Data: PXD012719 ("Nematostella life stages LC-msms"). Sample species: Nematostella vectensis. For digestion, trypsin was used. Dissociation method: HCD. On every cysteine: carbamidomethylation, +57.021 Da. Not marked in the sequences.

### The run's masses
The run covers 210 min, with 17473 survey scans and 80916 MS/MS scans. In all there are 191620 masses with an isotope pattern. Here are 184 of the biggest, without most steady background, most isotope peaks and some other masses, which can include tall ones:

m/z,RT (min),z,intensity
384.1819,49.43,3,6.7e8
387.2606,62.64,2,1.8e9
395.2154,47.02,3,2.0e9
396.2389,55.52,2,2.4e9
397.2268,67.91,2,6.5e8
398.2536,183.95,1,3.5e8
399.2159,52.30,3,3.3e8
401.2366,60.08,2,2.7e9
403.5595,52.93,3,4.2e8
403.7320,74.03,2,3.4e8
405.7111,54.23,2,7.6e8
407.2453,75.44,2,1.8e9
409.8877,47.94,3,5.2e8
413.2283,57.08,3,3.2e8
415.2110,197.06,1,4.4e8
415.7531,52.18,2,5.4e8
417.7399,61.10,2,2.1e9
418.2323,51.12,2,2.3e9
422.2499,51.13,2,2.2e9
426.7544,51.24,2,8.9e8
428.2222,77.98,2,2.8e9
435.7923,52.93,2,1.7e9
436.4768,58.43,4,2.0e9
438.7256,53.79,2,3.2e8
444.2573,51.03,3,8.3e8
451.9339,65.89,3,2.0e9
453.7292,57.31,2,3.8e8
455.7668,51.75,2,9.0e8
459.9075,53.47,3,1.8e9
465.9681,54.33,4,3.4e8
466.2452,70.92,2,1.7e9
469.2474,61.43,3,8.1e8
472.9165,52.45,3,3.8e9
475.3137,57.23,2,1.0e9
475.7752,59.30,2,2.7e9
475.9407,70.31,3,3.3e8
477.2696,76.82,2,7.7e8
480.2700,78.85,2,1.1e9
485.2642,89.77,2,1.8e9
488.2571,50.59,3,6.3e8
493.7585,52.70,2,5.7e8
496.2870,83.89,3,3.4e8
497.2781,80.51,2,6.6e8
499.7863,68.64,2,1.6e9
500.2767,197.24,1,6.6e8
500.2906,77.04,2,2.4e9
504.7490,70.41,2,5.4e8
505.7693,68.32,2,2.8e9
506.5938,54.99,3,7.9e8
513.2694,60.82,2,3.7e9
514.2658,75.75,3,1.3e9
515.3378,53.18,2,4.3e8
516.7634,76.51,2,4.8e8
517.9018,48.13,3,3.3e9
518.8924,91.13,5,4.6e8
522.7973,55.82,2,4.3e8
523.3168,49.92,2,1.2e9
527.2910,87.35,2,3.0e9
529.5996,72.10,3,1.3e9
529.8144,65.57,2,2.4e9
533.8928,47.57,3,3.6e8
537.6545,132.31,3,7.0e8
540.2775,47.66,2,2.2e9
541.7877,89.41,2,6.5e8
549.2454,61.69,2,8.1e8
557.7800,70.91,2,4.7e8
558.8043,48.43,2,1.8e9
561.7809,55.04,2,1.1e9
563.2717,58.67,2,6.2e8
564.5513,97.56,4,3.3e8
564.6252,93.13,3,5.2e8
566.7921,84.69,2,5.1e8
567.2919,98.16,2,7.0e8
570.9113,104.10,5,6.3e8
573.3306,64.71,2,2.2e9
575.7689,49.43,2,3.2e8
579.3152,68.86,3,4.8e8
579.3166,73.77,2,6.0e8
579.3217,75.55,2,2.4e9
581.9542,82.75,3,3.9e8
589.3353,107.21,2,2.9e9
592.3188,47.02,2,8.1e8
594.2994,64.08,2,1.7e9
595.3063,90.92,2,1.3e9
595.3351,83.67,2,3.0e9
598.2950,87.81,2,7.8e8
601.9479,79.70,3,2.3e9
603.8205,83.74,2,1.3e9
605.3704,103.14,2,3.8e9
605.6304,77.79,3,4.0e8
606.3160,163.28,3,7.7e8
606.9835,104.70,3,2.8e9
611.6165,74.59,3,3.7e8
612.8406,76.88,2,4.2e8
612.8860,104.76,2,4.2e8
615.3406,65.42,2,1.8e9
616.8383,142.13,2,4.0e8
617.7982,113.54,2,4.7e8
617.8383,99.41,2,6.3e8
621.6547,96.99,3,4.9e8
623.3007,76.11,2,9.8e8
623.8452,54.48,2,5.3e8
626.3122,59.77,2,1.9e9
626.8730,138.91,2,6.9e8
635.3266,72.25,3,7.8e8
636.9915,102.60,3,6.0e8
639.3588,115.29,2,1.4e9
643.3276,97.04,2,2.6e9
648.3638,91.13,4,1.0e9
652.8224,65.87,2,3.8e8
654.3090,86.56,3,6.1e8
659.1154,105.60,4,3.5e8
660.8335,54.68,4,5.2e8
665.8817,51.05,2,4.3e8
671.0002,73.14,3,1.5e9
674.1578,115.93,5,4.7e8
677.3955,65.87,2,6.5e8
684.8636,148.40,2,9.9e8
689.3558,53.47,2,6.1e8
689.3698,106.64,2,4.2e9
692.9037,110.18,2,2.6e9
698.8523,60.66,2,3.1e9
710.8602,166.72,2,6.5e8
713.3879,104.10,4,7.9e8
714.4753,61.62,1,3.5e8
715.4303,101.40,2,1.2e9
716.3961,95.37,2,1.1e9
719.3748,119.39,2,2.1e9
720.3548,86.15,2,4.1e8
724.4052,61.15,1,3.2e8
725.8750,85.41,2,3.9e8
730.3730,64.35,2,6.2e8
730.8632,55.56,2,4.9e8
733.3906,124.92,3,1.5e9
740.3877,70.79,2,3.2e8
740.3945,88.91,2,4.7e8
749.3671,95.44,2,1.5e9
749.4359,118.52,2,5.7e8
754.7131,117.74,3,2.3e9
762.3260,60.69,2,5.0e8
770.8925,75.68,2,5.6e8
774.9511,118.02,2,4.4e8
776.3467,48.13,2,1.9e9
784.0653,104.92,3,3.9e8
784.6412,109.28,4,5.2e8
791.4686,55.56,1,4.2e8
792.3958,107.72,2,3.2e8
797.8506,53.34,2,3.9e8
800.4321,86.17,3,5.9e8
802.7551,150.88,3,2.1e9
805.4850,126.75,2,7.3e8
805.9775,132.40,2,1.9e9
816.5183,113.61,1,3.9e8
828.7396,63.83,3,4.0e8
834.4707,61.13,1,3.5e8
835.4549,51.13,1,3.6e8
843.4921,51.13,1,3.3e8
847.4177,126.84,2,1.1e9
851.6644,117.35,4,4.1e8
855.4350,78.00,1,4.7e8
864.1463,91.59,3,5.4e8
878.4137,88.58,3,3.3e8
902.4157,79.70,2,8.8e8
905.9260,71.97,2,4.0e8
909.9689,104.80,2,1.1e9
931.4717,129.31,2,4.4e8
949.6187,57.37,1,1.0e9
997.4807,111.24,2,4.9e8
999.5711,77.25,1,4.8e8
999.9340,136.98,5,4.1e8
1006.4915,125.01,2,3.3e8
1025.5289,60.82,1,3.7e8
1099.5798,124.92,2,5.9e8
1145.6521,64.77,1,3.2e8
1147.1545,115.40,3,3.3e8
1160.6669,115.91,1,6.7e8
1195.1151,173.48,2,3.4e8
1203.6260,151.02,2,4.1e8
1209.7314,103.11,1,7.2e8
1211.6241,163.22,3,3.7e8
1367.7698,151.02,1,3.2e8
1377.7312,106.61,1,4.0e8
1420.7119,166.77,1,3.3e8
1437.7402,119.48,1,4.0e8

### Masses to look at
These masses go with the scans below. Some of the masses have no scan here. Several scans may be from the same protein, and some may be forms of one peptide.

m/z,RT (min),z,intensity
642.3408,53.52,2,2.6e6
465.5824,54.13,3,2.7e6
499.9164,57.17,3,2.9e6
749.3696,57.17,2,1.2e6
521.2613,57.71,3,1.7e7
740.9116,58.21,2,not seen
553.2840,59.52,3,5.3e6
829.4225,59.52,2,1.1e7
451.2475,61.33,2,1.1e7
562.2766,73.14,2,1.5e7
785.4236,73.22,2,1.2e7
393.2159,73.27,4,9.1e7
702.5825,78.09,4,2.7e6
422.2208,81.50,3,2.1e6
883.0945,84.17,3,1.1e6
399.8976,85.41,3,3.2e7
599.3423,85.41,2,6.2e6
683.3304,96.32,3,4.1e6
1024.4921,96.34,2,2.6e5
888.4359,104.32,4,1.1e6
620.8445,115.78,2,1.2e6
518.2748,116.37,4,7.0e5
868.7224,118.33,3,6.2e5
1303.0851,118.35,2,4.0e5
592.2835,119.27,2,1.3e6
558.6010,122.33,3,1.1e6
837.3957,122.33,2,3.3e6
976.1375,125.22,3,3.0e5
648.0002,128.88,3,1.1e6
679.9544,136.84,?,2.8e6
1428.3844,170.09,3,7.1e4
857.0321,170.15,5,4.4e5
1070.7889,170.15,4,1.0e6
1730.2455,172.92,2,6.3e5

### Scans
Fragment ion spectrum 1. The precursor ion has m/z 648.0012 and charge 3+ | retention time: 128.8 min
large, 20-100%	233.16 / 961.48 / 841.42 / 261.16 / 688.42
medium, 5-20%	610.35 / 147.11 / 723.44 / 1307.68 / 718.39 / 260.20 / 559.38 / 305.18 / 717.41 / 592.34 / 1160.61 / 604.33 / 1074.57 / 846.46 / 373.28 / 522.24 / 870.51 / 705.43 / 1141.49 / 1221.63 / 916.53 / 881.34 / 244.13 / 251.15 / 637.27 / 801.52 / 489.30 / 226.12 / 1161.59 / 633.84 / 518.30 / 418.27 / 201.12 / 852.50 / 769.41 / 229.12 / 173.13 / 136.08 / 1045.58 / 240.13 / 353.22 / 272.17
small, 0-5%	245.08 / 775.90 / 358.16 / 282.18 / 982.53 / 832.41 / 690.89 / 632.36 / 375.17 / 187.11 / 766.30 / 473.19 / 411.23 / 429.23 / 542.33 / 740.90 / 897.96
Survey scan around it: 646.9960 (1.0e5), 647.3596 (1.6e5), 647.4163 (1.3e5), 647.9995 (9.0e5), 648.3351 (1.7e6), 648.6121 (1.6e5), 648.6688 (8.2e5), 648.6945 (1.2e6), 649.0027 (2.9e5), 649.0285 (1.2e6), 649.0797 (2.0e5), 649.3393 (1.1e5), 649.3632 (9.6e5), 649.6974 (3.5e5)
Peptide call: FIMDKFDEDIESVLIK
Posterior probability: 0.99
From: Saposin B-type domain-containing protein (NEMVEDRAFT_v1g238751, A7RJI4)
Fragment ions: y1 at 147.11; internal SV at 187.11; internal DI-CO at 201.12; internal DI at 229.12; a2 at 233.16; internal DK at 244.13; internal DE at 245.08; y2 at 260.20; b2 at 261.16; internal EDI at 358.16; y3 at 373.28; internal MDK at 375.17; internal IESV at 429.23; internal DEDI at 473.19; internal MDKF at 522.24; y5 at 559.38; y6 at 688.42; y12++ at 718.39; y13++ at 775.90; y7 at 801.52; y14-H2O++ at 832.41; y14++ at 841.42; y15++ at 897.96; y8 at 916.53; y9 at 1045.58; b9 at 1141.49; y10 at 1160.61; y11 at 1307.68

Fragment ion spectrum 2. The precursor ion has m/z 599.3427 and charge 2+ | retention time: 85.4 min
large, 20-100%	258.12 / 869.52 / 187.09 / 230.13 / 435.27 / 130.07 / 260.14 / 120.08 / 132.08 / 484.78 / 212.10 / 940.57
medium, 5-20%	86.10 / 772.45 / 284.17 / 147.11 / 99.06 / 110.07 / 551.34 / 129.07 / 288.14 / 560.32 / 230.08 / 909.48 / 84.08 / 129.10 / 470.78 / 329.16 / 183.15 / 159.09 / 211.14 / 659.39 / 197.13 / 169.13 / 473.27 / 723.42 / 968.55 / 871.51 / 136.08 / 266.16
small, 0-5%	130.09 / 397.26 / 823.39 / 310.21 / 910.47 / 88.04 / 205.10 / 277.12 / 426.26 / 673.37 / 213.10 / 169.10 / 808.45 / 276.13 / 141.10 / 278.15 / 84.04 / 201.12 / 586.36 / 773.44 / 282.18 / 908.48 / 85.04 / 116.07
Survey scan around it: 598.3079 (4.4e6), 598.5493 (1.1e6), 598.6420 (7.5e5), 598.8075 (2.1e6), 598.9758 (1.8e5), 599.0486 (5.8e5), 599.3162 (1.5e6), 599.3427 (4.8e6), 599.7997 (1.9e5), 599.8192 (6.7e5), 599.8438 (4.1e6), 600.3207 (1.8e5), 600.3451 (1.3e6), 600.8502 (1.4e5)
Peptide call: AWAPLVYLHK
Posterior probability: 0.99
From: Peptidoglycan binding-like domain-containing protein (NEMVEDRAFT_v1g214361, A7SM14)
Fragment ions: Imm-K-NH3 at 84.08; Imm-L/I at 86.10; Imm-H at 110.07; y1-H2O at 129.10; y1-NH3 at 130.09; Imm-Y at 136.08; internal AP-CO at 141.10; y1 at 147.11; Imm-W at 159.09; internal AP at 169.10; internal PL-CO at 183.15; internal PL at 211.14; a2 at 230.13; b2 at 258.12; y2-H2O at 266.16; internal APL at 282.18; y2 at 284.17; internal PLV at 310.21; b3 at 329.16; y3 at 397.26; y7++ at 435.27; y8++ at 470.78; internal PLVY at 473.27; y4 at 560.32; internal PLVYL at 586.36; y5 at 659.39; internal PLVYLH at 723.42; y7 at 869.52; y8 at 940.57

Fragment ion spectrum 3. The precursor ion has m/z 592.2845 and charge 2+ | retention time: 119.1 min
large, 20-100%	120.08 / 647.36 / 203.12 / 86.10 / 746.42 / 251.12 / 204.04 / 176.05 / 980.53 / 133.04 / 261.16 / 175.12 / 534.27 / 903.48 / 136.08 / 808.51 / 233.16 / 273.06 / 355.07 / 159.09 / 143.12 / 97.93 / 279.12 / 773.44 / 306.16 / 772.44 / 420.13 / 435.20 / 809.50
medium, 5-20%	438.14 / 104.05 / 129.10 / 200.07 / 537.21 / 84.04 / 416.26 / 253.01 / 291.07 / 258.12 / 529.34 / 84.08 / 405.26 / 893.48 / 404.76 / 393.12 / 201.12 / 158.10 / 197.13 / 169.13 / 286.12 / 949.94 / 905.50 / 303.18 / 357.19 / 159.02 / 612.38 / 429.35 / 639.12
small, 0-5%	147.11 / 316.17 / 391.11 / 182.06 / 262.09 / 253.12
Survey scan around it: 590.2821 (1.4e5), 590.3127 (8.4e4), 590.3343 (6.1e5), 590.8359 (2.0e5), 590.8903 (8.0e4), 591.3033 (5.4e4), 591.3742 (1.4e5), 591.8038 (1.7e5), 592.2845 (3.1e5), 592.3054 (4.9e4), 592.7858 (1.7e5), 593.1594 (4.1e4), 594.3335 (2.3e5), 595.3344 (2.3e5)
Peptide call: [Carbamyl]-CSFVLVEMR
Posterior probability: 0.90
From: Peptidoglycan binding-like domain-containing protein (NEMVEDRAFT_v1g214361, A7SM14)
Fragment ions: Imm-E-H2O at 84.04; Imm-L/I at 86.10; Imm-M at 104.05; Imm-F at 120.08; Imm-C(cam) at 133.04; y1 at 175.12; a1 at 176.05; b1 at 204.04; b2-H2O at 273.06; b2 at 291.07; y2 at 306.16; b3-H2O at 420.13; y3 at 435.20; b3 at 438.14; y4 at 534.27; b4 at 537.21; y5 at 647.36; y6 at 746.42; y8 at 980.53

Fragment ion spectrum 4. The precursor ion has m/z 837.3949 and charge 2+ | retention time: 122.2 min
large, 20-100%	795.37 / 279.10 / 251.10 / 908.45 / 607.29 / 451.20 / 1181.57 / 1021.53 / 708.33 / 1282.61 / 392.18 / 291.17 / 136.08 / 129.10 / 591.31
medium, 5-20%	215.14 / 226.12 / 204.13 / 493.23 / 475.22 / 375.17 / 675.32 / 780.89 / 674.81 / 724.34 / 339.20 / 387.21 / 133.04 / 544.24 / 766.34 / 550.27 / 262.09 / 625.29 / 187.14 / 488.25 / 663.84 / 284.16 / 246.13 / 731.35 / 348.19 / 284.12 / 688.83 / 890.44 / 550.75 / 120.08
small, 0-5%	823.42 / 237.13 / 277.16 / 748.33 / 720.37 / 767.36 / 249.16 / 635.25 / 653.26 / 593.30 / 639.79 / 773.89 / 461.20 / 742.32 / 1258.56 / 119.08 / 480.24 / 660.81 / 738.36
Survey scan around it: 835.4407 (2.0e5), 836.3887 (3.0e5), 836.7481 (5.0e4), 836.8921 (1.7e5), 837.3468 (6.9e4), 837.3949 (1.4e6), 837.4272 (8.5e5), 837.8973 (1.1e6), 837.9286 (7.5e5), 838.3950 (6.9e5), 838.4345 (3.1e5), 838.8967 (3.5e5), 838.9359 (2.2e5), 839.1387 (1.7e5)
Peptide call: DYLTCLLSTGVCSGK
Posterior probability: 0.99
From: WSC domain-containing protein (NEMVEDRAFT_v1g217904, A7SV14)
Fragment ions: y1-H2O at 129.10; Imm-C(cam) at 133.04; Imm-Y at 136.08; internal LT-CO at 187.14; y2 at 204.13; internal LT at 215.14; internal YL-CO at 249.16; a2 at 251.10; internal TC at 262.09; internal YL at 277.16; b2 at 279.10; y3 at 291.17; internal LTC at 375.17; internal CLL at 387.21; b3 at 392.18; y4 at 451.20; b4-H2O at 475.22; internal LTCL at 488.25; b4 at 493.23; y5 at 550.27; y6 at 607.29; b5-H2O at 635.25; b5 at 653.26; y7 at 708.33; b6-H2O at 748.33; b6 at 766.34; y8 at 795.37; y9-H2O at 890.44; y9 at 908.45; y10 at 1021.53; y11 at 1181.57; y12 at 1282.61

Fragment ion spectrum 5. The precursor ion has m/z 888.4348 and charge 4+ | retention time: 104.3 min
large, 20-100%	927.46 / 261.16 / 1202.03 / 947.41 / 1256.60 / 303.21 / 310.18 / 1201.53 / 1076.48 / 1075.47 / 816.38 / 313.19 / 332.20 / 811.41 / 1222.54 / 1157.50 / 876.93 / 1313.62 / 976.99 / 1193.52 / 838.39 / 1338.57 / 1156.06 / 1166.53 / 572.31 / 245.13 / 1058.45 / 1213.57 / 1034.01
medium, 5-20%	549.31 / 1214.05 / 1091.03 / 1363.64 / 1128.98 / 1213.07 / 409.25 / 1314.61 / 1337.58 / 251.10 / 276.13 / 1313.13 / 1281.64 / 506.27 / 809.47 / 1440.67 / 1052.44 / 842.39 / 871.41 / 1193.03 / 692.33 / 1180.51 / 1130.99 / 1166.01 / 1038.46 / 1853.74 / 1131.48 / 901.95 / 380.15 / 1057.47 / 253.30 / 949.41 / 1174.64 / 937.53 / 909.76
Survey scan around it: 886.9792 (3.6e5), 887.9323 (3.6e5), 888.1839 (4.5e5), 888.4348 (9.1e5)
Peptide call: ALQFSYLTISDENNVTMTTRPSGVCMLTDKR selected as M+2
Posterior probability: 0.90
From: Uncharacterized protein (NEMVEDRAFT_v1g241481, A7RY46)
Fragment ions: y2 at 303.21; b3 at 313.19; b6-H2O at 692.33; y14++ at 811.41; y15++ at 876.93; y16++ at 927.46; y17++ at 976.99; y18++ at 1034.01; y19++ at 1091.03; y21++ at 1213.07; y21++ isotope at 1213.57; y22++ at 1256.60; y23++ at 1313.13; b24++ at 1313.62; y24++ at 1363.64

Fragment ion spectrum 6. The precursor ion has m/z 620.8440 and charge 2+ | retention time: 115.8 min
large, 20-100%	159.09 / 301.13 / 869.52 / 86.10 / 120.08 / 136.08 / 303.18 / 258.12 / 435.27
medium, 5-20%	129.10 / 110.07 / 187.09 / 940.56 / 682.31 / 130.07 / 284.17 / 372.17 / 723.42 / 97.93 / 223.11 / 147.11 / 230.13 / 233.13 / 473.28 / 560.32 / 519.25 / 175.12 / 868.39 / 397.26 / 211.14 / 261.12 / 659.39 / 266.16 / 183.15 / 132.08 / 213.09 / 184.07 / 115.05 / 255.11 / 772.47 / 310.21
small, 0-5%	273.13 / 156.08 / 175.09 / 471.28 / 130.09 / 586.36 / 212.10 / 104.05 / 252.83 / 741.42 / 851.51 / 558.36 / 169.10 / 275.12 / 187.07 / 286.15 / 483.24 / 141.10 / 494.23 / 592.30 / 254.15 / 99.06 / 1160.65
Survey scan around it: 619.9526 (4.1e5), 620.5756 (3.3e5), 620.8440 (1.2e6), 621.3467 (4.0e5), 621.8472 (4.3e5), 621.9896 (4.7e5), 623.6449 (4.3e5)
Compared with scan 2, this peptide measures about 43.00 Da heavier. Shared peaks include scan 2's y1, y2, y3, y4, y5, y7, y7++ and y8. Moved by the same mass: scan 2's b2 to 301.13, b3 to 372.17.
Peptide call: [Carbamyl]-AWAPLVYLHK
Posterior probability: 0.85
From: Peptidoglycan binding-like domain-containing protein (NEMVEDRAFT_v1g214361, A7SM14)
Fragment ions: Imm-L/I at 86.10; Imm-H at 110.07; b1 at 115.05; y1-H2O at 129.10; y1-NH3 at 130.09; Imm-Y at 136.08; internal AP-CO at 141.10; y1 at 147.11; Imm-W at 159.09; internal AP at 169.10; internal PL-CO at 183.15; internal PL at 211.14; internal WA-CO at 230.13; internal WA at 258.12; y2-H2O at 266.16; a2 at 273.13; y2 at 284.17; b2 at 301.13; internal PLV at 310.21; b3 at 372.17; y3 at 397.26; y7++ at 435.27; internal PLVY at 473.28; y4 at 560.32; internal PLVYL at 586.36; y5 at 659.39; internal PLVYLH at 723.42; y6 at 772.47; y7 at 869.52; y8 at 940.56

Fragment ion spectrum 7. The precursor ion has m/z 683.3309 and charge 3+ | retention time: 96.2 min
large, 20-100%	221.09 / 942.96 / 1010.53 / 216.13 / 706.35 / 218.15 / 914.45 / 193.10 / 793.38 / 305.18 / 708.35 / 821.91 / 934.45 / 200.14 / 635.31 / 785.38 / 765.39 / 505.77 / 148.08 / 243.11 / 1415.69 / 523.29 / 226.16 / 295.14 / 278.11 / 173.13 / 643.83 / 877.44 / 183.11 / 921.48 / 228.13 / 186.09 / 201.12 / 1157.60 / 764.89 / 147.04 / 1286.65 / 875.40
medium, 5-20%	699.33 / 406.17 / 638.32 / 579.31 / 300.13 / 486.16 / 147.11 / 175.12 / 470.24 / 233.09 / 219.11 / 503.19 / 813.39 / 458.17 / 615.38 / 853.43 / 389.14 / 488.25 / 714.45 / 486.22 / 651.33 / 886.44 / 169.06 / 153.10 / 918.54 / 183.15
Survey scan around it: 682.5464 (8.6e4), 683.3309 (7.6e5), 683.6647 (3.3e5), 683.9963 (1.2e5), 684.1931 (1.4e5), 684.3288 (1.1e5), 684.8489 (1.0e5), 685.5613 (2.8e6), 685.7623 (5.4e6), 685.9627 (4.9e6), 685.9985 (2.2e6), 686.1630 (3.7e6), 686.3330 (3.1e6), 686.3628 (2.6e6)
Peptide call: YGGQNLEEFPKFDFASKA
Posterior probability: 0.99
From: ATP synthase-coupling factor 6, mitochondrial (NEMVEDRAFT_v1g248032, A7SY16)
Fragment ions: internal GQ at 186.09; a2 at 193.10; y2-H2O at 200.14; y2-NH3 at 201.12; internal SK at 216.13; y2 at 218.15; internal FA at 219.11; b2 at 221.09; internal PK at 226.16; internal NL at 228.13; internal QN at 243.11; b3 at 278.11; internal GQN at 300.13; y3 at 305.18; b4-NH3 at 389.14; b4 at 406.17; internal NLEE at 486.22; internal PKFD at 488.25; b5-NH3 at 503.19; y9++ at 505.77; y5 at 523.29; y10++ at 579.31; y11-NH3++ at 635.31; y6 at 638.32; y11++ at 643.83; y12-H2O++ at 699.33; internal PKFDFA at 706.35; y12++ at 708.35; y13++ at 764.89; y13++ isotope at 765.39; y7 at 785.38; y14-NH3++ at 813.39; y14++ at 821.91; y15-NH3++ at 877.44; y16++ at 914.45; y17-NH3++ at 934.45; y17++ at 942.96; y9 at 1010.53; y10 at 1157.60; y11 at 1286.65; y12 at 1415.69

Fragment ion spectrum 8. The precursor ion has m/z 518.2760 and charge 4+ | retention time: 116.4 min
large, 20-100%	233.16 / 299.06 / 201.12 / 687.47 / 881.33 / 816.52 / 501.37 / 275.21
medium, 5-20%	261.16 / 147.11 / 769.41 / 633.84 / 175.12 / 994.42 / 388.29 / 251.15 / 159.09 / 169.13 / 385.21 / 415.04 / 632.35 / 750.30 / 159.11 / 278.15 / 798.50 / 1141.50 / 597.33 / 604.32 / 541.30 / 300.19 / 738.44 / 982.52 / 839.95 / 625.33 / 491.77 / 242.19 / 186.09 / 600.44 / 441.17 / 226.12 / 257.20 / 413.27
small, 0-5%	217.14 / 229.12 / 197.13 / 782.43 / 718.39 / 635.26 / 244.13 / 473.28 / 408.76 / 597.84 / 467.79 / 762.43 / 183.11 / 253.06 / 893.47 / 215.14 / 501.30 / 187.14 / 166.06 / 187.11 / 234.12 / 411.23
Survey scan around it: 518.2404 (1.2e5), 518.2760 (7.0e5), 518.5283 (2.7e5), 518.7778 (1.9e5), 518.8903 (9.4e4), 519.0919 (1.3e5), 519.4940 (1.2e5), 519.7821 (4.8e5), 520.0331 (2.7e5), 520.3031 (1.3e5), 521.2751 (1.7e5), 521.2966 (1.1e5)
Relative to scan 1, this peptide measures about 128.09 Da heavier. The peaks in common include that scan's b2, b9 and y1. Shifted by that mass, divided by the ion's charge: that scan's y2 to 388.29 (y3 here), y3 to 501.37 (y4 here), y5 to 687.47 (y6 here), y6 to 816.52 (y7 here), y12++ to 782.43 (y13++ here).
Peptide call: FIMDKFDEDIESVLIKK
Posterior probability: 0.99
From: Saposin B-type domain-containing protein (NEMVEDRAFT_v1g238751, A7RJI4)
Fragment ions: y1 at 147.11; internal SV-CO at 159.11; internal SV at 187.11; internal DI-CO at 201.12; internal DI at 229.12; a2 at 233.16; internal IK at 242.19; internal DK at 244.13; y2-H2O at 257.20; b2 at 261.16; y2 at 275.21; internal SVL at 300.19; y3 at 388.29; y7++ at 408.76; internal SVLI at 413.27; y4 at 501.37; y5 at 600.44; y6 at 687.47; y12++ at 718.39; y13++ at 782.43; y7-H2O at 798.50; y7 at 816.52; y14++ at 839.95; b9 at 1141.50

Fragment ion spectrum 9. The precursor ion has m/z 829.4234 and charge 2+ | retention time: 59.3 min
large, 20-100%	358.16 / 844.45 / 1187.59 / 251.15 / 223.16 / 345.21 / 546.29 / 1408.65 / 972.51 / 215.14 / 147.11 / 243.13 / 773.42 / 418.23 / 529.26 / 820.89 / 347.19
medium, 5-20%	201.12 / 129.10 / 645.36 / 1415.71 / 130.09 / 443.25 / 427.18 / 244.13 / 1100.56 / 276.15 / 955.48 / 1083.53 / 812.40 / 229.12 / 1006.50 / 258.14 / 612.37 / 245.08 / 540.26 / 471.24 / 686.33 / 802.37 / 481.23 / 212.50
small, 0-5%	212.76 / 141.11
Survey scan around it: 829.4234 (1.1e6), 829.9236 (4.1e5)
Peptide call: IEDLSQQAQVQAAEK
Posterior probability: 0.99
From: NAC-A/B domain-containing protein (NEMVEDRAFT_v1g240229, A7RRQ8)
Fragment ions: y1-H2O at 129.10; y1-NH3 at 130.09; y1 at 147.11; internal LS at 201.12; a2 at 215.14; internal DL at 229.12; b2 at 243.13; internal ED at 245.08; y2-H2O at 258.14; y2 at 276.15; y3 at 347.19; b3 at 358.16; y4 at 418.23; a4 at 443.25; b4 at 471.24; y5-NH3 at 529.26; b5-H2O at 540.26; y5 at 546.29; y6 at 645.36; b6 at 686.33; y7 at 773.42; y8 at 844.45; y9-NH3 at 955.48; y9 at 972.51; y10-NH3 at 1083.53; y10 at 1100.56; y11 at 1187.59; y13 at 1415.71

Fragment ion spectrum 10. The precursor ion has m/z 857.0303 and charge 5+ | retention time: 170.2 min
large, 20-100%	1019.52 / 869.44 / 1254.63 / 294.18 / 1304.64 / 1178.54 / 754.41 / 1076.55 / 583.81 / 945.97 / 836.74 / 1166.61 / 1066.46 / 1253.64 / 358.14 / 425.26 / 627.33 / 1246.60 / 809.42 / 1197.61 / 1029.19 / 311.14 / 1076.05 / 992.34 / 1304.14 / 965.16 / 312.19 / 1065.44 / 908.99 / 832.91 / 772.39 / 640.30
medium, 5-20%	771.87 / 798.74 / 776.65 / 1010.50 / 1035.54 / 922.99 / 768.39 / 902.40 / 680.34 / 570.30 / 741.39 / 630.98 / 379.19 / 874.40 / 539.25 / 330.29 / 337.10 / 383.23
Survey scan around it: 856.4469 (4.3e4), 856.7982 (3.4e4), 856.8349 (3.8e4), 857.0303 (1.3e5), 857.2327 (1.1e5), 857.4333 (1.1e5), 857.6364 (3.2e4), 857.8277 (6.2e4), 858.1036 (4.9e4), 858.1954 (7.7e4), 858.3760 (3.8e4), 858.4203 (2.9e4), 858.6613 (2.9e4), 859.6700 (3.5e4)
Peptide call: YFTDLFDYLPLTALVDN[Deamidated]QIFCLHGGLSPSIDTLDHIR
Posterior probability: 0.35
Runners-up: YFTDLFDYLPLTALVDNQIFCLHGGLSPSIDTLDHIR selected as M+1 (0.30); YFTDLFDYLPLTALVDNQ[Deamidated]IFCLHGGLSPSIDTLDHIR (0.15)
From: Serine/threonine-protein phosphatase (NEMVEDRAFT_v1g195622, A7T2Q5), if the peptide is right
Fragment ions, assuming the first: internal PLT-H2O at 294.18; b2 at 311.14; internal PLT at 312.19; y3 at 425.26; y10++ at 583.81; y11++ at 627.33; y17+++ at 630.98; b5 at 640.30; y6 at 754.41; y21+++ at 798.74; y15++ at 809.42; y7 at 869.44; b7 at 902.40; y17++ at 945.97; y26+++ at 965.16; y18-H2O++ at 1010.50; y18++ at 1019.52; b8 at 1065.44; y19++ at 1076.05; y10 at 1166.61; b9 at 1178.54; y21++ at 1197.61; y22-NH3++ at 1246.60; y11 at 1253.64; y23++ at 1304.64

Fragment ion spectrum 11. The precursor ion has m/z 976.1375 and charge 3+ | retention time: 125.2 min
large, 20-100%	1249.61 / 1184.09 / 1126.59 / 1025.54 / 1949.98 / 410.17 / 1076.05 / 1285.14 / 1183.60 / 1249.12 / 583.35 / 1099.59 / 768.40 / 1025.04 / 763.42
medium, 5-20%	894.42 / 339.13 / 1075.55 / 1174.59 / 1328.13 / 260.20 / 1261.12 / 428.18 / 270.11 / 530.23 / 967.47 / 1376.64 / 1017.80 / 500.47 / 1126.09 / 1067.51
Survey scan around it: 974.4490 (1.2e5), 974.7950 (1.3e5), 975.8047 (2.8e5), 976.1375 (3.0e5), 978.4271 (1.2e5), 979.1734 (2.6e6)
Peptide call: DGPSAMDTTVPFNELEVLRENEGYLK selected as M+2
Posterior probability: 0.80
From: Leucine--tRNA ligase (NEMVEDRAFT_v1g107236, A7S771), if the peptide is right
Fragment ions: y2 at 260.20; b3 at 270.11; b4-H2O at 339.13; b5-H2O at 410.17; b5 at 428.18; y17++ at 1025.04; y17++ isotope at 1025.54; y18++ at 1075.55; y18++ isotope at 1076.05; y19++ at 1126.09; y19++ isotope at 1126.59; y20-H2O++ at 1174.59; y20++ at 1183.60; y20++ isotope at 1184.09; y21++ at 1249.12; y21++ isotope at 1249.61; y23++ at 1328.13; y16 at 1949.98

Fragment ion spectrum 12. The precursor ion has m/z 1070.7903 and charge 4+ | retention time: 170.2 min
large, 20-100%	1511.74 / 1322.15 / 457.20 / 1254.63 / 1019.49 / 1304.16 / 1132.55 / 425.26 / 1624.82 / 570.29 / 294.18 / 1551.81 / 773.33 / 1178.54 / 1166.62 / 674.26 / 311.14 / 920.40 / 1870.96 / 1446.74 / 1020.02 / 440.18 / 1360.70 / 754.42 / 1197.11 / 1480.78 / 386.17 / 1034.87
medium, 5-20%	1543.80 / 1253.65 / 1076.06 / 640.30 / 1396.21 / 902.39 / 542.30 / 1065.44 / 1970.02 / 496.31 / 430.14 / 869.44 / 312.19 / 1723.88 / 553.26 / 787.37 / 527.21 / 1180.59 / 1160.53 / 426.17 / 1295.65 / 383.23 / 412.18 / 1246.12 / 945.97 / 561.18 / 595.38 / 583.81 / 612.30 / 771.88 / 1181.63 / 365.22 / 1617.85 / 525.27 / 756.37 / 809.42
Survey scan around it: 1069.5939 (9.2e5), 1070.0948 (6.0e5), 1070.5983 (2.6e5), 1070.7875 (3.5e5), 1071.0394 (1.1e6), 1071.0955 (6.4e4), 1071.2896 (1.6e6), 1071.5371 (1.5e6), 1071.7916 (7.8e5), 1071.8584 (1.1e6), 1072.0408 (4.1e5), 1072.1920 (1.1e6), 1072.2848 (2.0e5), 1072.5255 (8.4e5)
Peptide call: YFTDLFDYLPLTALVDNQIFCLHGGLSPSIDTLDHIR
Posterior probability: 0.99
From: Serine/threonine-protein phosphatase (NEMVEDRAFT_v1g195622, A7T2Q5)
Fragment ions: internal PLT-H2O at 294.18; b2 at 311.14; internal PLT at 312.19; internal PLTA at 383.23; b3 at 412.18; y3 at 425.26; internal FDY at 426.17; internal VDNQ at 457.20; internal PLTAL at 496.31; b4 at 527.21; y10++ at 583.81; internal PLTALV at 595.38; a5 at 612.30; b5 at 640.30; y6 at 754.42; b6 at 787.37; y15++ at 809.42; y7 at 869.44; b7 at 902.39; y17++ at 945.97; y28+++ at 1034.87; b8 at 1065.44; y19++ at 1076.06; b9-H2O at 1160.53; y10 at 1166.62; b9 at 1178.54; y21++ at 1197.11; y22-NH3++ at 1246.12; y11 at 1253.65; y22++ at 1254.63; y23-NH3++ at 1295.65; y23++ at 1304.16; y24++ at 1360.70; y25++ at 1396.21; y26++ at 1446.74; y14 at 1480.78; y28++ at 1551.81; y15 at 1617.85; b33++ at 1870.96

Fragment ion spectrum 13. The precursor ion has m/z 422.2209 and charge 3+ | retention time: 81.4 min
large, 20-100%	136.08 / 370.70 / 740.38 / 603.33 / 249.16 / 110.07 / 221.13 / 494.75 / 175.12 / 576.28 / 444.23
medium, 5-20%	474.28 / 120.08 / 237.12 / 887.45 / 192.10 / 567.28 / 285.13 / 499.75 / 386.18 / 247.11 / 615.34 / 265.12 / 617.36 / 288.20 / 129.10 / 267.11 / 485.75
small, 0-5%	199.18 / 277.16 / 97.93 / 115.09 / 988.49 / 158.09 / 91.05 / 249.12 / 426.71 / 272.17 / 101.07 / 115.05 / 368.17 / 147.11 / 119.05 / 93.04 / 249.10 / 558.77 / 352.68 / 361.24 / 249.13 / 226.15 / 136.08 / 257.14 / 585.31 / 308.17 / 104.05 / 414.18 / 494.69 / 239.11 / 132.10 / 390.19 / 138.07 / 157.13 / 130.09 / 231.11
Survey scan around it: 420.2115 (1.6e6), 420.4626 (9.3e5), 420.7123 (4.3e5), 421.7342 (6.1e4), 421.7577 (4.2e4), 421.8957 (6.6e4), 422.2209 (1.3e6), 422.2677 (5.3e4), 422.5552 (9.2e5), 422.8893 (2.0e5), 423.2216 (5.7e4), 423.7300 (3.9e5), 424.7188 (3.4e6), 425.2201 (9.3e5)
Peptide call: LYTFHEWIR
Posterior probability: 0.99
From: Leucine--tRNA ligase (NEMVEDRAFT_v1g107236, A7S771)
Fragment ions: Imm-H at 110.07; Imm-F at 120.08; Imm-Y at 136.08; y1-NH3 at 158.09; y1 at 175.12; internal TF-CO at 221.13; internal TF-H2O at 231.11; internal YT-CO at 237.12; internal HE-CO at 239.11; internal YT-H2O at 247.11; internal HE-H2O at 249.10; internal TF at 249.12; a2 at 249.16; internal FH-CO at 257.14; internal YT at 265.12; internal HE at 267.11; b2 at 277.16; internal FH at 285.13; y2 at 288.20; internal TFH-H2O at 368.17; y5++ at 370.70; internal TFH at 386.18; internal FHE at 414.18; y6++ at 444.23; y3 at 474.28; y7-H2O++ at 485.75; y7++ at 494.75; y8-H2O++ at 567.28; y8++ at 576.28; y4-H2O at 585.31; y4 at 603.33; y5 at 740.38; y6 at 887.45; y7 at 988.49

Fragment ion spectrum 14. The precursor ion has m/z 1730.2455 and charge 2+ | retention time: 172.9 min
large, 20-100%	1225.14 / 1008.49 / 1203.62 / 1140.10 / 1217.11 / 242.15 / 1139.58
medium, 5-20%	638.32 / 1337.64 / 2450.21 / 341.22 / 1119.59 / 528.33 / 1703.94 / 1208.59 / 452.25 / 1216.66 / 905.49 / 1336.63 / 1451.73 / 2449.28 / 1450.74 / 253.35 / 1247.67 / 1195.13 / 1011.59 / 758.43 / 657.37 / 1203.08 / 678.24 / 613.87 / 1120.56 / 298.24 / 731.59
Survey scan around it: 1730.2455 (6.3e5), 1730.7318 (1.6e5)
Peptide call: none found

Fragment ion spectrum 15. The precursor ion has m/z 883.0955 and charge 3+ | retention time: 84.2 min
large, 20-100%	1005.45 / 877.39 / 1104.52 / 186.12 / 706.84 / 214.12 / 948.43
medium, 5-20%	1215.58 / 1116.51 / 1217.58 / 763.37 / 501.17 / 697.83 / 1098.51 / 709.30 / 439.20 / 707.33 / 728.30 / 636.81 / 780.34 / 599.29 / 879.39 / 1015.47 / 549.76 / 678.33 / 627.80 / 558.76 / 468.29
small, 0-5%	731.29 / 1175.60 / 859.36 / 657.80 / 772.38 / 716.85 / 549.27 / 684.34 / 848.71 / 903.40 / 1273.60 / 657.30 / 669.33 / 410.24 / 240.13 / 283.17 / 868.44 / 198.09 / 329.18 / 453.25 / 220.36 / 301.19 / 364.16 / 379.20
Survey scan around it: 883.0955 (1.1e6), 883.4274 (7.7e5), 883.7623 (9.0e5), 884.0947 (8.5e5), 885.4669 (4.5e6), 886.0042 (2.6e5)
Peptide call: NVGSLDKDDATVGTGLVGAPACGDVMK
Posterior probability: 0.99
From: NIF system FeS cluster assembly NifU N-terminal domain-containing protein (NEMVEDRAFT_v1g227033, A7SBZ9)
Fragment ions: a2 at 186.12; b2 at 214.12; internal APA at 240.13; internal ATVG at 329.18; y8++ at 439.20; b5-H2O at 453.25; internal PACGD at 501.17; y5 at 549.27; b11-H2O++ at 549.76; b11++ at 558.76; b12-H2O++ at 599.29; b13-H2O++ at 627.80; b13++ at 636.81; b14-H2O++ at 678.33; b15-H2O++ at 706.84; b15-NH3++ at 707.33; y6 at 709.30; y15++ at 716.85; b16-H2O++ at 763.37; b16++ at 772.38; y7 at 780.34; y8 at 877.39; y9 at 948.43; y10 at 1005.45; b10 at 1015.47; b11-H2O at 1098.51; y11 at 1104.52; b11 at 1116.51; b12 at 1215.58

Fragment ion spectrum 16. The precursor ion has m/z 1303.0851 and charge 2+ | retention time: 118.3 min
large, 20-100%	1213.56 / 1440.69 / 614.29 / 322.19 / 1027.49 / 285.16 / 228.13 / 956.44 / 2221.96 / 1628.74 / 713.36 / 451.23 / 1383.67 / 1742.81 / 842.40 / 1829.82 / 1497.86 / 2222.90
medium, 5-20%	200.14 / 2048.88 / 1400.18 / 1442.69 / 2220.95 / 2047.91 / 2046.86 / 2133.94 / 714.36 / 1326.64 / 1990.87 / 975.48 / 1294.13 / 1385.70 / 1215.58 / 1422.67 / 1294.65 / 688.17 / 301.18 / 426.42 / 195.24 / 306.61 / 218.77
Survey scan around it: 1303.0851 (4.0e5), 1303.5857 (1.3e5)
Peptide call: NLGVSSGCSNGMGGIWANEVYEFR selected as M+1
Posterior probability: 0.99
From: WSC domain-containing protein (NEMVEDRAFT_v1g217904, A7SV14)
Fragment ions: a2 at 200.14; b2 at 228.13; b3 at 285.16; y2 at 322.19; y3 at 451.23; y4 at 614.29; y5 at 713.36; y6 at 842.40; y7 at 956.44; y8 at 1027.49; y9 at 1213.56; y10 at 1326.64; y11 at 1383.67; y12-H2O at 1422.67; y12 at 1440.69; y14 at 1628.74; y15 at 1742.81; y16 at 1829.82; b20 at 1990.87; y18 at 2046.86; y20 at 2220.95; y20 isotope at 2221.96

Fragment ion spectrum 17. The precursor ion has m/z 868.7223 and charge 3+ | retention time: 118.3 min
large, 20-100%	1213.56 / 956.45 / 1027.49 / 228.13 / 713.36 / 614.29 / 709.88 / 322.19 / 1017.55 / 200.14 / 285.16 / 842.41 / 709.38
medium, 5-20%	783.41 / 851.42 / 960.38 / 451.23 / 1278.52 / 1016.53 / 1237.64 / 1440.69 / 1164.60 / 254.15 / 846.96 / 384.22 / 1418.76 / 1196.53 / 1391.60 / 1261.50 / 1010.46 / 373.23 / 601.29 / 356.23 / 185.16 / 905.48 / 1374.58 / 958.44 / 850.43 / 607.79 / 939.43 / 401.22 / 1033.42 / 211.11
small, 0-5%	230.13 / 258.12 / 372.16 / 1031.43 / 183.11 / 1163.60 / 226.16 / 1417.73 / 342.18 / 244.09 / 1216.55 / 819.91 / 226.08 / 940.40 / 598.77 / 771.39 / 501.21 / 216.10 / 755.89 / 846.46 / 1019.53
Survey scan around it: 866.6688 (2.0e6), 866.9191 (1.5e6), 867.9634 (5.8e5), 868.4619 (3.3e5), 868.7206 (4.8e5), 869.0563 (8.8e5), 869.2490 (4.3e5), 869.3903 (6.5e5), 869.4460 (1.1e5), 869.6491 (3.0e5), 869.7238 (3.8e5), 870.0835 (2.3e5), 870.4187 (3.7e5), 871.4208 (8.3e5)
Peptide call: NLGVSSGCSNGMGGIWANEVYEFR
Posterior probability: 0.99
From: WSC domain-containing protein (NEMVEDRAFT_v1g217904, A7SV14)
Fragment ions: a2 at 200.14; b2-NH3 at 211.11; internal NE-CO at 216.10; internal NE-H2O at 226.08; b2 at 228.13; internal WA-CO at 230.13; internal NE at 244.09; internal WA at 258.12; b3 at 285.16; y2 at 322.19; a4 at 356.23; internal WAN at 372.16; b4 at 384.22; y3 at 451.23; internal WANE at 501.21; y9-NH3++ at 598.77; y4 at 614.29; y5 at 713.36; y6 at 842.41; y7 at 956.45; y8-NH3 at 1010.46; y8 at 1027.49; y9-NH3 at 1196.53; y9 at 1213.56; b14-NH3 at 1261.50; b14 at 1278.52; b15-NH3 at 1374.58; b15 at 1391.60; y12 at 1440.69

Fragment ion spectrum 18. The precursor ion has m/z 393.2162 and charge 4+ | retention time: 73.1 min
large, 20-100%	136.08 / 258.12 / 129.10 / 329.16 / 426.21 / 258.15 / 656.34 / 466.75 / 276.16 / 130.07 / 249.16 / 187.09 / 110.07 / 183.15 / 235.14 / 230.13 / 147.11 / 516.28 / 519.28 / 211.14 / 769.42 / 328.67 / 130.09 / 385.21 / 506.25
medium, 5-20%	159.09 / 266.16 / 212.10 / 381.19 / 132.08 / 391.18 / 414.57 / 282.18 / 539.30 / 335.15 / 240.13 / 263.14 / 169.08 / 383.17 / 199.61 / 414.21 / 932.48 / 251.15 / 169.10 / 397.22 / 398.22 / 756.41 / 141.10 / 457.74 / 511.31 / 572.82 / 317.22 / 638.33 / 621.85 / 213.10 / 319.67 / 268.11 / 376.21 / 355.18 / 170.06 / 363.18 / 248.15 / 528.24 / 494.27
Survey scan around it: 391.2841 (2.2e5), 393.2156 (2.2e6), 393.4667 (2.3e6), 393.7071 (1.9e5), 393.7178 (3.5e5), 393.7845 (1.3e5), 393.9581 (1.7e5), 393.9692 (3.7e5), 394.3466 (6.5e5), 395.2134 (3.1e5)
Against scan 2, this peptide measures about 372.16 Da heavier. The peaks in common include scan 2's b2, b3 and y1. Moved by the same mass: that scan's y2 to 656.34 (y5 here), y3 to 769.42 (y6 here), y4 to 932.48 (y7 here).
Peptide call: AWAPLVYLHKDEK
Posterior probability: 0.99
From: Peptidoglycan binding-like domain-containing protein (NEMVEDRAFT_v1g214361, A7SM14)
Fragment ions: Imm-H at 110.07; y1-H2O at 129.10; y1-NH3 at 130.09; Imm-Y at 136.08; internal AP-CO at 141.10; y1 at 147.11; Imm-W at 159.09; internal AP at 169.10; internal PL-CO at 183.15; y3-H2O++ at 187.09; internal PL at 211.14; a2 at 230.13; internal VY-CO at 235.14; internal LH at 251.15; b2 at 258.12; y2-H2O at 258.15; internal VY at 263.14; internal HK at 266.16; y2 at 276.16; internal APL at 282.18; y5-H2O++ at 319.67; y5++ at 328.67; b3 at 329.16; internal WAP at 355.18; y6-H2O++ at 376.21; internal HKD at 381.19; y6++ at 385.21; y3 at 391.18; a4 at 398.22; internal YLH at 414.21; y10+++ at 414.57; b4 at 426.21; y7-H2O++ at 457.74; y7++ at 466.75; internal LHKD at 494.27; a5 at 511.31; y8++ at 516.28; y4 at 519.28; b5 at 539.30; y9++ at 572.82; y5-H2O at 638.33; y5 at 656.34; y6 at 769.42; y7 at 932.48

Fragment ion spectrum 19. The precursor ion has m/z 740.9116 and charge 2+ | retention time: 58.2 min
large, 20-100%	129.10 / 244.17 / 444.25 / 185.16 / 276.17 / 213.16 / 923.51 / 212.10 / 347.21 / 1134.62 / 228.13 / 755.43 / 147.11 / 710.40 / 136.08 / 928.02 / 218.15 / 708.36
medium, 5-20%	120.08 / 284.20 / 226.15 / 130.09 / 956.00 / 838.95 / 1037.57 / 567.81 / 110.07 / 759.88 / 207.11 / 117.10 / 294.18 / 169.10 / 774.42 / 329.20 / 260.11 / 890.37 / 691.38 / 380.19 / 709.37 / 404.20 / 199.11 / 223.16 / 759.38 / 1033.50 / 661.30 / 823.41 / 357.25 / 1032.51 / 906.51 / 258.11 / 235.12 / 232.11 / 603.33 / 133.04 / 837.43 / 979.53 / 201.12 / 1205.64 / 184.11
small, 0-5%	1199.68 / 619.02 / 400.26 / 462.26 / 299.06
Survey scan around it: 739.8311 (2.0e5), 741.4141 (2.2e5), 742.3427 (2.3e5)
Peptide call: FKAPNPAPTIPEAK
Posterior probability: 0.99
From: NAC-A/B domain-containing protein (NEMVEDRAFT_v1g240229, A7RRQ8)
Fragment ions: Imm-F at 120.08; y1-H2O at 129.10; y1-NH3 at 130.09; y1 at 147.11; y2-NH3 at 201.12; y2 at 218.15; b2 at 276.17; b3-H2O at 329.20; b3 at 347.21; internal APNP at 380.19; y4 at 444.25; y9++ at 462.26; y11++ at 567.81; y12++ at 603.33; b7-NH3 at 709.37; y7 at 755.43; y9-NH3 at 906.51; y9 at 923.51; b10 at 1037.57; b11 at 1134.62; y12 at 1205.64

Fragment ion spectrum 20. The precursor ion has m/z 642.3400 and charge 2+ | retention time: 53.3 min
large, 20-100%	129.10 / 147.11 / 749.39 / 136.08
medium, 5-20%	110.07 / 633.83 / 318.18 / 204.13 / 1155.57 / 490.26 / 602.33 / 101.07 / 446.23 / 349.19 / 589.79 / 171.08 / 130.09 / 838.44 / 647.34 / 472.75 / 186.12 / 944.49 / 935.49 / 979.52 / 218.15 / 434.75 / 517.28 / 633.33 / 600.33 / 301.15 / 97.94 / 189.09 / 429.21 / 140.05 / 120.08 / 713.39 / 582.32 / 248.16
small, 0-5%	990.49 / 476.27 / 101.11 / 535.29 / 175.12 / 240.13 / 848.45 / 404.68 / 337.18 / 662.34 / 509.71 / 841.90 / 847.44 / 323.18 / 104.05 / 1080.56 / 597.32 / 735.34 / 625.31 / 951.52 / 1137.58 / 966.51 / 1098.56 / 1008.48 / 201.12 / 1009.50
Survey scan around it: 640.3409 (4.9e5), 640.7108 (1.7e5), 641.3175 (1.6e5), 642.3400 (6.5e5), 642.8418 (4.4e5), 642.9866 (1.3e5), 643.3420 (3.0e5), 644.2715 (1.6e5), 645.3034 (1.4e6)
Peptide call: KGYSVFGVQNGK
Posterior probability: 0.99
From: WSC domain-containing protein (NEMVEDRAFT_v1g217904, A7SV14)
Fragment ions: Imm-Q at 101.07; a1 at 101.11; Imm-F at 120.08; y1-H2O at 129.10; y1-NH3 at 130.09; Imm-Y at 136.08; y1 at 147.11; b2 at 186.12; y2 at 204.13; y3-NH3 at 301.15; y3 at 318.18; b3 at 349.19; y4-NH3 at 429.21; y4 at 446.23; b5-H2O at 517.28; b5 at 535.29; y6 at 602.33; precursor-H2O++ at 633.33; precursor-NH3++ at 633.83; y7 at 749.39; b8 at 838.44; y8 at 848.45; y9 at 935.49; b9 at 966.51; b10 at 1080.56; y10 at 1098.56; b11 at 1137.58; y11 at 1155.57

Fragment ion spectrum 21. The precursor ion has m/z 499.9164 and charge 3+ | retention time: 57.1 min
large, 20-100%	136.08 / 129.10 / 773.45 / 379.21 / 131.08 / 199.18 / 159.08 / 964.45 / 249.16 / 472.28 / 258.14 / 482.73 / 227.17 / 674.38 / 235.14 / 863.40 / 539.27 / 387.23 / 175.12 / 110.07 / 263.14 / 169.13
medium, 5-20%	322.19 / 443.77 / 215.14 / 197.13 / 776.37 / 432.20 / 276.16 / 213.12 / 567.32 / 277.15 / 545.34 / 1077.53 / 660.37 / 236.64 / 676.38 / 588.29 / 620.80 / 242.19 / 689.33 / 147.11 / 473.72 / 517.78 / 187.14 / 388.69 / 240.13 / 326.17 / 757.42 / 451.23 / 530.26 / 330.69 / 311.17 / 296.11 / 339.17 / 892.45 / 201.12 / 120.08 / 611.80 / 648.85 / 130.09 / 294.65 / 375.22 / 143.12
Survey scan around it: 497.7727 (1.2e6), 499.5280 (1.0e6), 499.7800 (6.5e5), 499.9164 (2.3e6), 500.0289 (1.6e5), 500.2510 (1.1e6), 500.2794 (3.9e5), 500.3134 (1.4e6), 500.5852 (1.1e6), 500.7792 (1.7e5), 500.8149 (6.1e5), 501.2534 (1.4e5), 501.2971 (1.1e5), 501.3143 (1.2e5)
Peptide call: SAVYLTSSTHEFR
Posterior probability: 0.99
From: Leucine--tRNA ligase (NEMVEDRAFT_v1g107236, A7S771)
Fragment ions: Imm-H at 110.07; Imm-F at 120.08; a2 at 131.08; Imm-Y at 136.08; b2 at 159.08; y1 at 175.12; internal LT-CO at 187.14; internal LT-H2O at 197.13; internal LT at 215.14; internal VY-CO at 235.14; b3-H2O at 240.13; internal YL-CO at 249.16; b3 at 258.14; internal VY at 263.14; internal YL at 277.15; y4++ at 294.65; y2 at 322.19; y6++ at 388.69; y7++ at 432.20; y3 at 451.23; y8-H2O++ at 473.72; y8++ at 482.73; y9-H2O++ at 530.26; y9++ at 539.27; y4 at 588.29; y10-H2O++ at 611.80; y10++ at 620.80; y5 at 689.33; y6 at 776.37; y7 at 863.40; y8 at 964.45; y9 at 1077.53

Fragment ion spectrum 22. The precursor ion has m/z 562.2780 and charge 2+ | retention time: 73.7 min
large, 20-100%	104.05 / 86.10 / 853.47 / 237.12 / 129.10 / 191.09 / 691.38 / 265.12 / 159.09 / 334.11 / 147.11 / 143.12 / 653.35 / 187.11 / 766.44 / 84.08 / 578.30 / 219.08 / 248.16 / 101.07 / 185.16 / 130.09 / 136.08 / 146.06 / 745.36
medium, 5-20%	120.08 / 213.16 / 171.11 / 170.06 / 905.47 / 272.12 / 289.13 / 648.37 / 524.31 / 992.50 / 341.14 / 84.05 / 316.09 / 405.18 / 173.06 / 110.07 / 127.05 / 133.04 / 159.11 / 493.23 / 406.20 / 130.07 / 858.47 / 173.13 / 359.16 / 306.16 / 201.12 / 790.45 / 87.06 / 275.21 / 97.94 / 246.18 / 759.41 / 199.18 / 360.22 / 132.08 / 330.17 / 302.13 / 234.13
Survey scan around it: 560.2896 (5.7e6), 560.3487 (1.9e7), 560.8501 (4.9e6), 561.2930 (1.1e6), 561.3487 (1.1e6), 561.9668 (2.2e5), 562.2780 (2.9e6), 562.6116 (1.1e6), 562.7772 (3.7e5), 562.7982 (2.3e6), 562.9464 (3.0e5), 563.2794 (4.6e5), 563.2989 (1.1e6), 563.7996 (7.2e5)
Peptide call: MSDVLSMNVK
Posterior probability: 0.99
From: WSC domain-containing protein (NEMVEDRAFT_v1g217904, A7SV14)
Fragment ions: Imm-K-NH3 at 84.08; Imm-L/I at 86.10; Imm-N at 87.06; Imm-M at 104.05; y1-H2O at 129.10; y1-NH3 at 130.09; y1 at 147.11; a2 at 191.09; b2 at 219.08; y2 at 246.18; internal SDV at 302.13; b3-H2O at 316.09; b3 at 334.11; y3 at 360.22; y5 at 578.30; y6 at 691.38; y7 at 790.45; y8 at 905.47; y9 at 992.50

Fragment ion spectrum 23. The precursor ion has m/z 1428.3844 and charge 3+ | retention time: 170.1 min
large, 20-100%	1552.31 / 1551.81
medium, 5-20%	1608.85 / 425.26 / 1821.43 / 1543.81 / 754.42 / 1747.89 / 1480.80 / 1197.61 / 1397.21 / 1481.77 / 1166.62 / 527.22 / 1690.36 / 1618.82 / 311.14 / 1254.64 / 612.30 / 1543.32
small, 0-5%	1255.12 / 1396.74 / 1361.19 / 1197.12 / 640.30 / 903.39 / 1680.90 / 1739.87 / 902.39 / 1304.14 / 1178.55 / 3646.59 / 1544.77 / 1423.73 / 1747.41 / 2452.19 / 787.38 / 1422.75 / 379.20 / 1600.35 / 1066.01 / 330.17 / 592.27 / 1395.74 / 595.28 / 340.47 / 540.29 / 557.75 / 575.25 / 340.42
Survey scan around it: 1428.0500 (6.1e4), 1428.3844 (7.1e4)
Peptide call: YFTDLFDYLPLTALVDN[Deamidated]QIFCLHGGLSPSIDTLDHIR selected as M+2
Posterior probability: 0.70
Runners-up: YFTDLFDYLPLTALVDNQ[Deamidated]IFCLHGGLSPSIDTLDHIR selected as M+2 (0.20)
From: Serine/threonine-protein phosphatase (NEMVEDRAFT_v1g195622, A7T2Q5)
Fragment ions, assuming the first: b2 at 311.14; internal TDL at 330.17; y3 at 425.26; b4 at 527.22; y4 at 540.29; a5 at 612.30; b5 at 640.30; y6 at 754.42; b6 at 787.38; b7 at 902.39; b7 isotope at 903.39; y10 at 1166.62; b9 at 1178.55; y21++ at 1197.61; y22++ at 1255.12; y24++ at 1361.19; y13 at 1423.73; y14 at 1480.80; y28-H2O++ at 1543.32; y28-NH3++ at 1543.81; y28++ at 1552.31; y29-NH3++ at 1600.35; y29++ at 1608.85; y30++ at 1690.36; y31++ at 1747.89; y32++ at 1821.43

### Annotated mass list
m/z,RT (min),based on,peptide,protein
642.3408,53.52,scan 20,KGYSVFGVQNGK,WSC domain-containing protein (A7SV14)
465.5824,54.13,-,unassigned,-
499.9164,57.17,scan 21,SAVYLTSSTHEFR,Leucine--tRNA ligase (A7S771)
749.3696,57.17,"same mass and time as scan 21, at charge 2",SAVYLTSSTHEFR,Leucine--tRNA ligase (A7S771)
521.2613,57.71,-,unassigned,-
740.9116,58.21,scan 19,FKAPNPAPTIPEAK,NAC-A/B domain-containing protein (A7RRQ8)
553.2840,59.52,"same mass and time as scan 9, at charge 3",IEDLSQQAQVQAAEK,NAC-A/B domain-containing protein (A7RRQ8)
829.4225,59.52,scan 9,IEDLSQQAQVQAAEK,NAC-A/B domain-containing protein (A7RRQ8)
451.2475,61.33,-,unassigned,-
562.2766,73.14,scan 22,MSDVLSMNVK,WSC domain-containing protein (A7SV14)
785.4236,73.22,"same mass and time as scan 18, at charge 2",AWAPLVYLHKDEK,Peptidoglycan binding-like domain-containing protein (A7SM14)
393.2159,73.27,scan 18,AWAPLVYLHKDEK,Peptidoglycan binding-like domain-containing protein (A7SM14)
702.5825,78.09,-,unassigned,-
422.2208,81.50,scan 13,LYTFHEWIR,Leucine--tRNA ligase (A7S771)
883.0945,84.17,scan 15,NVGSLDKDDATVGTGLVGAPACGDVMK,NIF system FeS cluster assembly NifU N-terminal domain-containing protein (A7SBZ9)
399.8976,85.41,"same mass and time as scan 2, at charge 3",AWAPLVYLHK,Peptidoglycan binding-like domain-containing protein (A7SM14)
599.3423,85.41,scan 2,AWAPLVYLHK,Peptidoglycan binding-like domain-containing protein (A7SM14)
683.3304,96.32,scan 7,YGGQNLEEFPKFDFASKA,"ATP synthase-coupling factor 6, mitochondrial (A7SY16)"
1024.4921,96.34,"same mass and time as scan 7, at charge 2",YGGQNLEEFPKFDFASKA,"ATP synthase-coupling factor 6, mitochondrial (A7SY16)"
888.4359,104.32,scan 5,ALQFSYLTISDENNVTMTTRPSGVCMLTDKR selected as M+2,Uncharacterized protein (A7RY46)
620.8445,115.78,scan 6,[Carbamyl]-AWAPLVYLHK,Peptidoglycan binding-like domain-containing protein (A7SM14)
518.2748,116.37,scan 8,FIMDKFDEDIESVLIKK,Saposin B-type domain-containing protein (A7RJI4)
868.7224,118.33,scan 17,NLGVSSGCSNGMGGIWANEVYEFR,WSC domain-containing protein (A7SV14)
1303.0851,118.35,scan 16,NLGVSSGCSNGMGGIWANEVYEFR selected as M+1,WSC domain-containing protein (A7SV14)
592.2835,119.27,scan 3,[Carbamyl]-CSFVLVEMR,Peptidoglycan binding-like domain-containing protein (A7SM14)
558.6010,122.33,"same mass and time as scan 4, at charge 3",DYLTCLLSTGVCSGK,WSC domain-containing protein (A7SV14)
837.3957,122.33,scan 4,DYLTCLLSTGVCSGK,WSC domain-containing protein (A7SV14)
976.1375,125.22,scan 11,DGPSAMDTTVPFNELEVLRENEGYLK selected as M+2 (uncertain),"Leucine--tRNA ligase (A7S771), if the peptide is right"
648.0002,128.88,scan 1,FIMDKFDEDIESVLIK,Saposin B-type domain-containing protein (A7RJI4)
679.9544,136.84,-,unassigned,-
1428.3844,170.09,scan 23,YFTDLFDYLPLTALVDN[Deamidated]QIFCLHGGLSPSIDTLDHIR selected as M+2 (uncertain),Serine/threonine-protein phosphatase (A7T2Q5)
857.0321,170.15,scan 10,YFTDLFDYLPLTALVDN[Deamidated]QIFCLHGGLSPSIDTLDHIR (only a guess),"Serine/threonine-protein phosphatase (A7T2Q5), if the peptide is right"
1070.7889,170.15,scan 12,YFTDLFDYLPLTALVDNQIFCLHGGLSPSIDTLDHIR,Serine/threonine-protein phosphatase (A7T2Q5)
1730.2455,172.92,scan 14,unassigned,-

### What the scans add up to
- Scans 1 and 8: 2 peptides of Saposin B-type domain-containing protein (NEMVEDRAFT_v1g238751, A7RJI4). These scans cover residues 91-107 of its 233 residues.
- Scans 2, 3, 6 and 18: 3 peptides of Peptidoglycan binding-like domain-containing protein (NEMVEDRAFT_v1g214361, A7SM14). These scans cover residues 70-78 and 100-112 of its 348 residues.
- Scans 4, 16, 17, 20 and 22: 4 peptides of WSC domain-containing protein (NEMVEDRAFT_v1g217904, A7SV14). These scans cover residues 31-40, 52-63, 77-100 and 273-287 of its 326 residues.
- Scans 9 and 19: 2 peptides of NAC-A/B domain-containing protein (NEMVEDRAFT_v1g240229, A7RRQ8). These scans cover residues 118-146 of its 203 residues.
- Scans 13 and 21: 2 peptides of Leucine--tRNA ligase (NEMVEDRAFT_v1g107236, A7S771). These scans cover residues 29-37 and 160-172 of its 336 residues. Scan 11 may belong here too.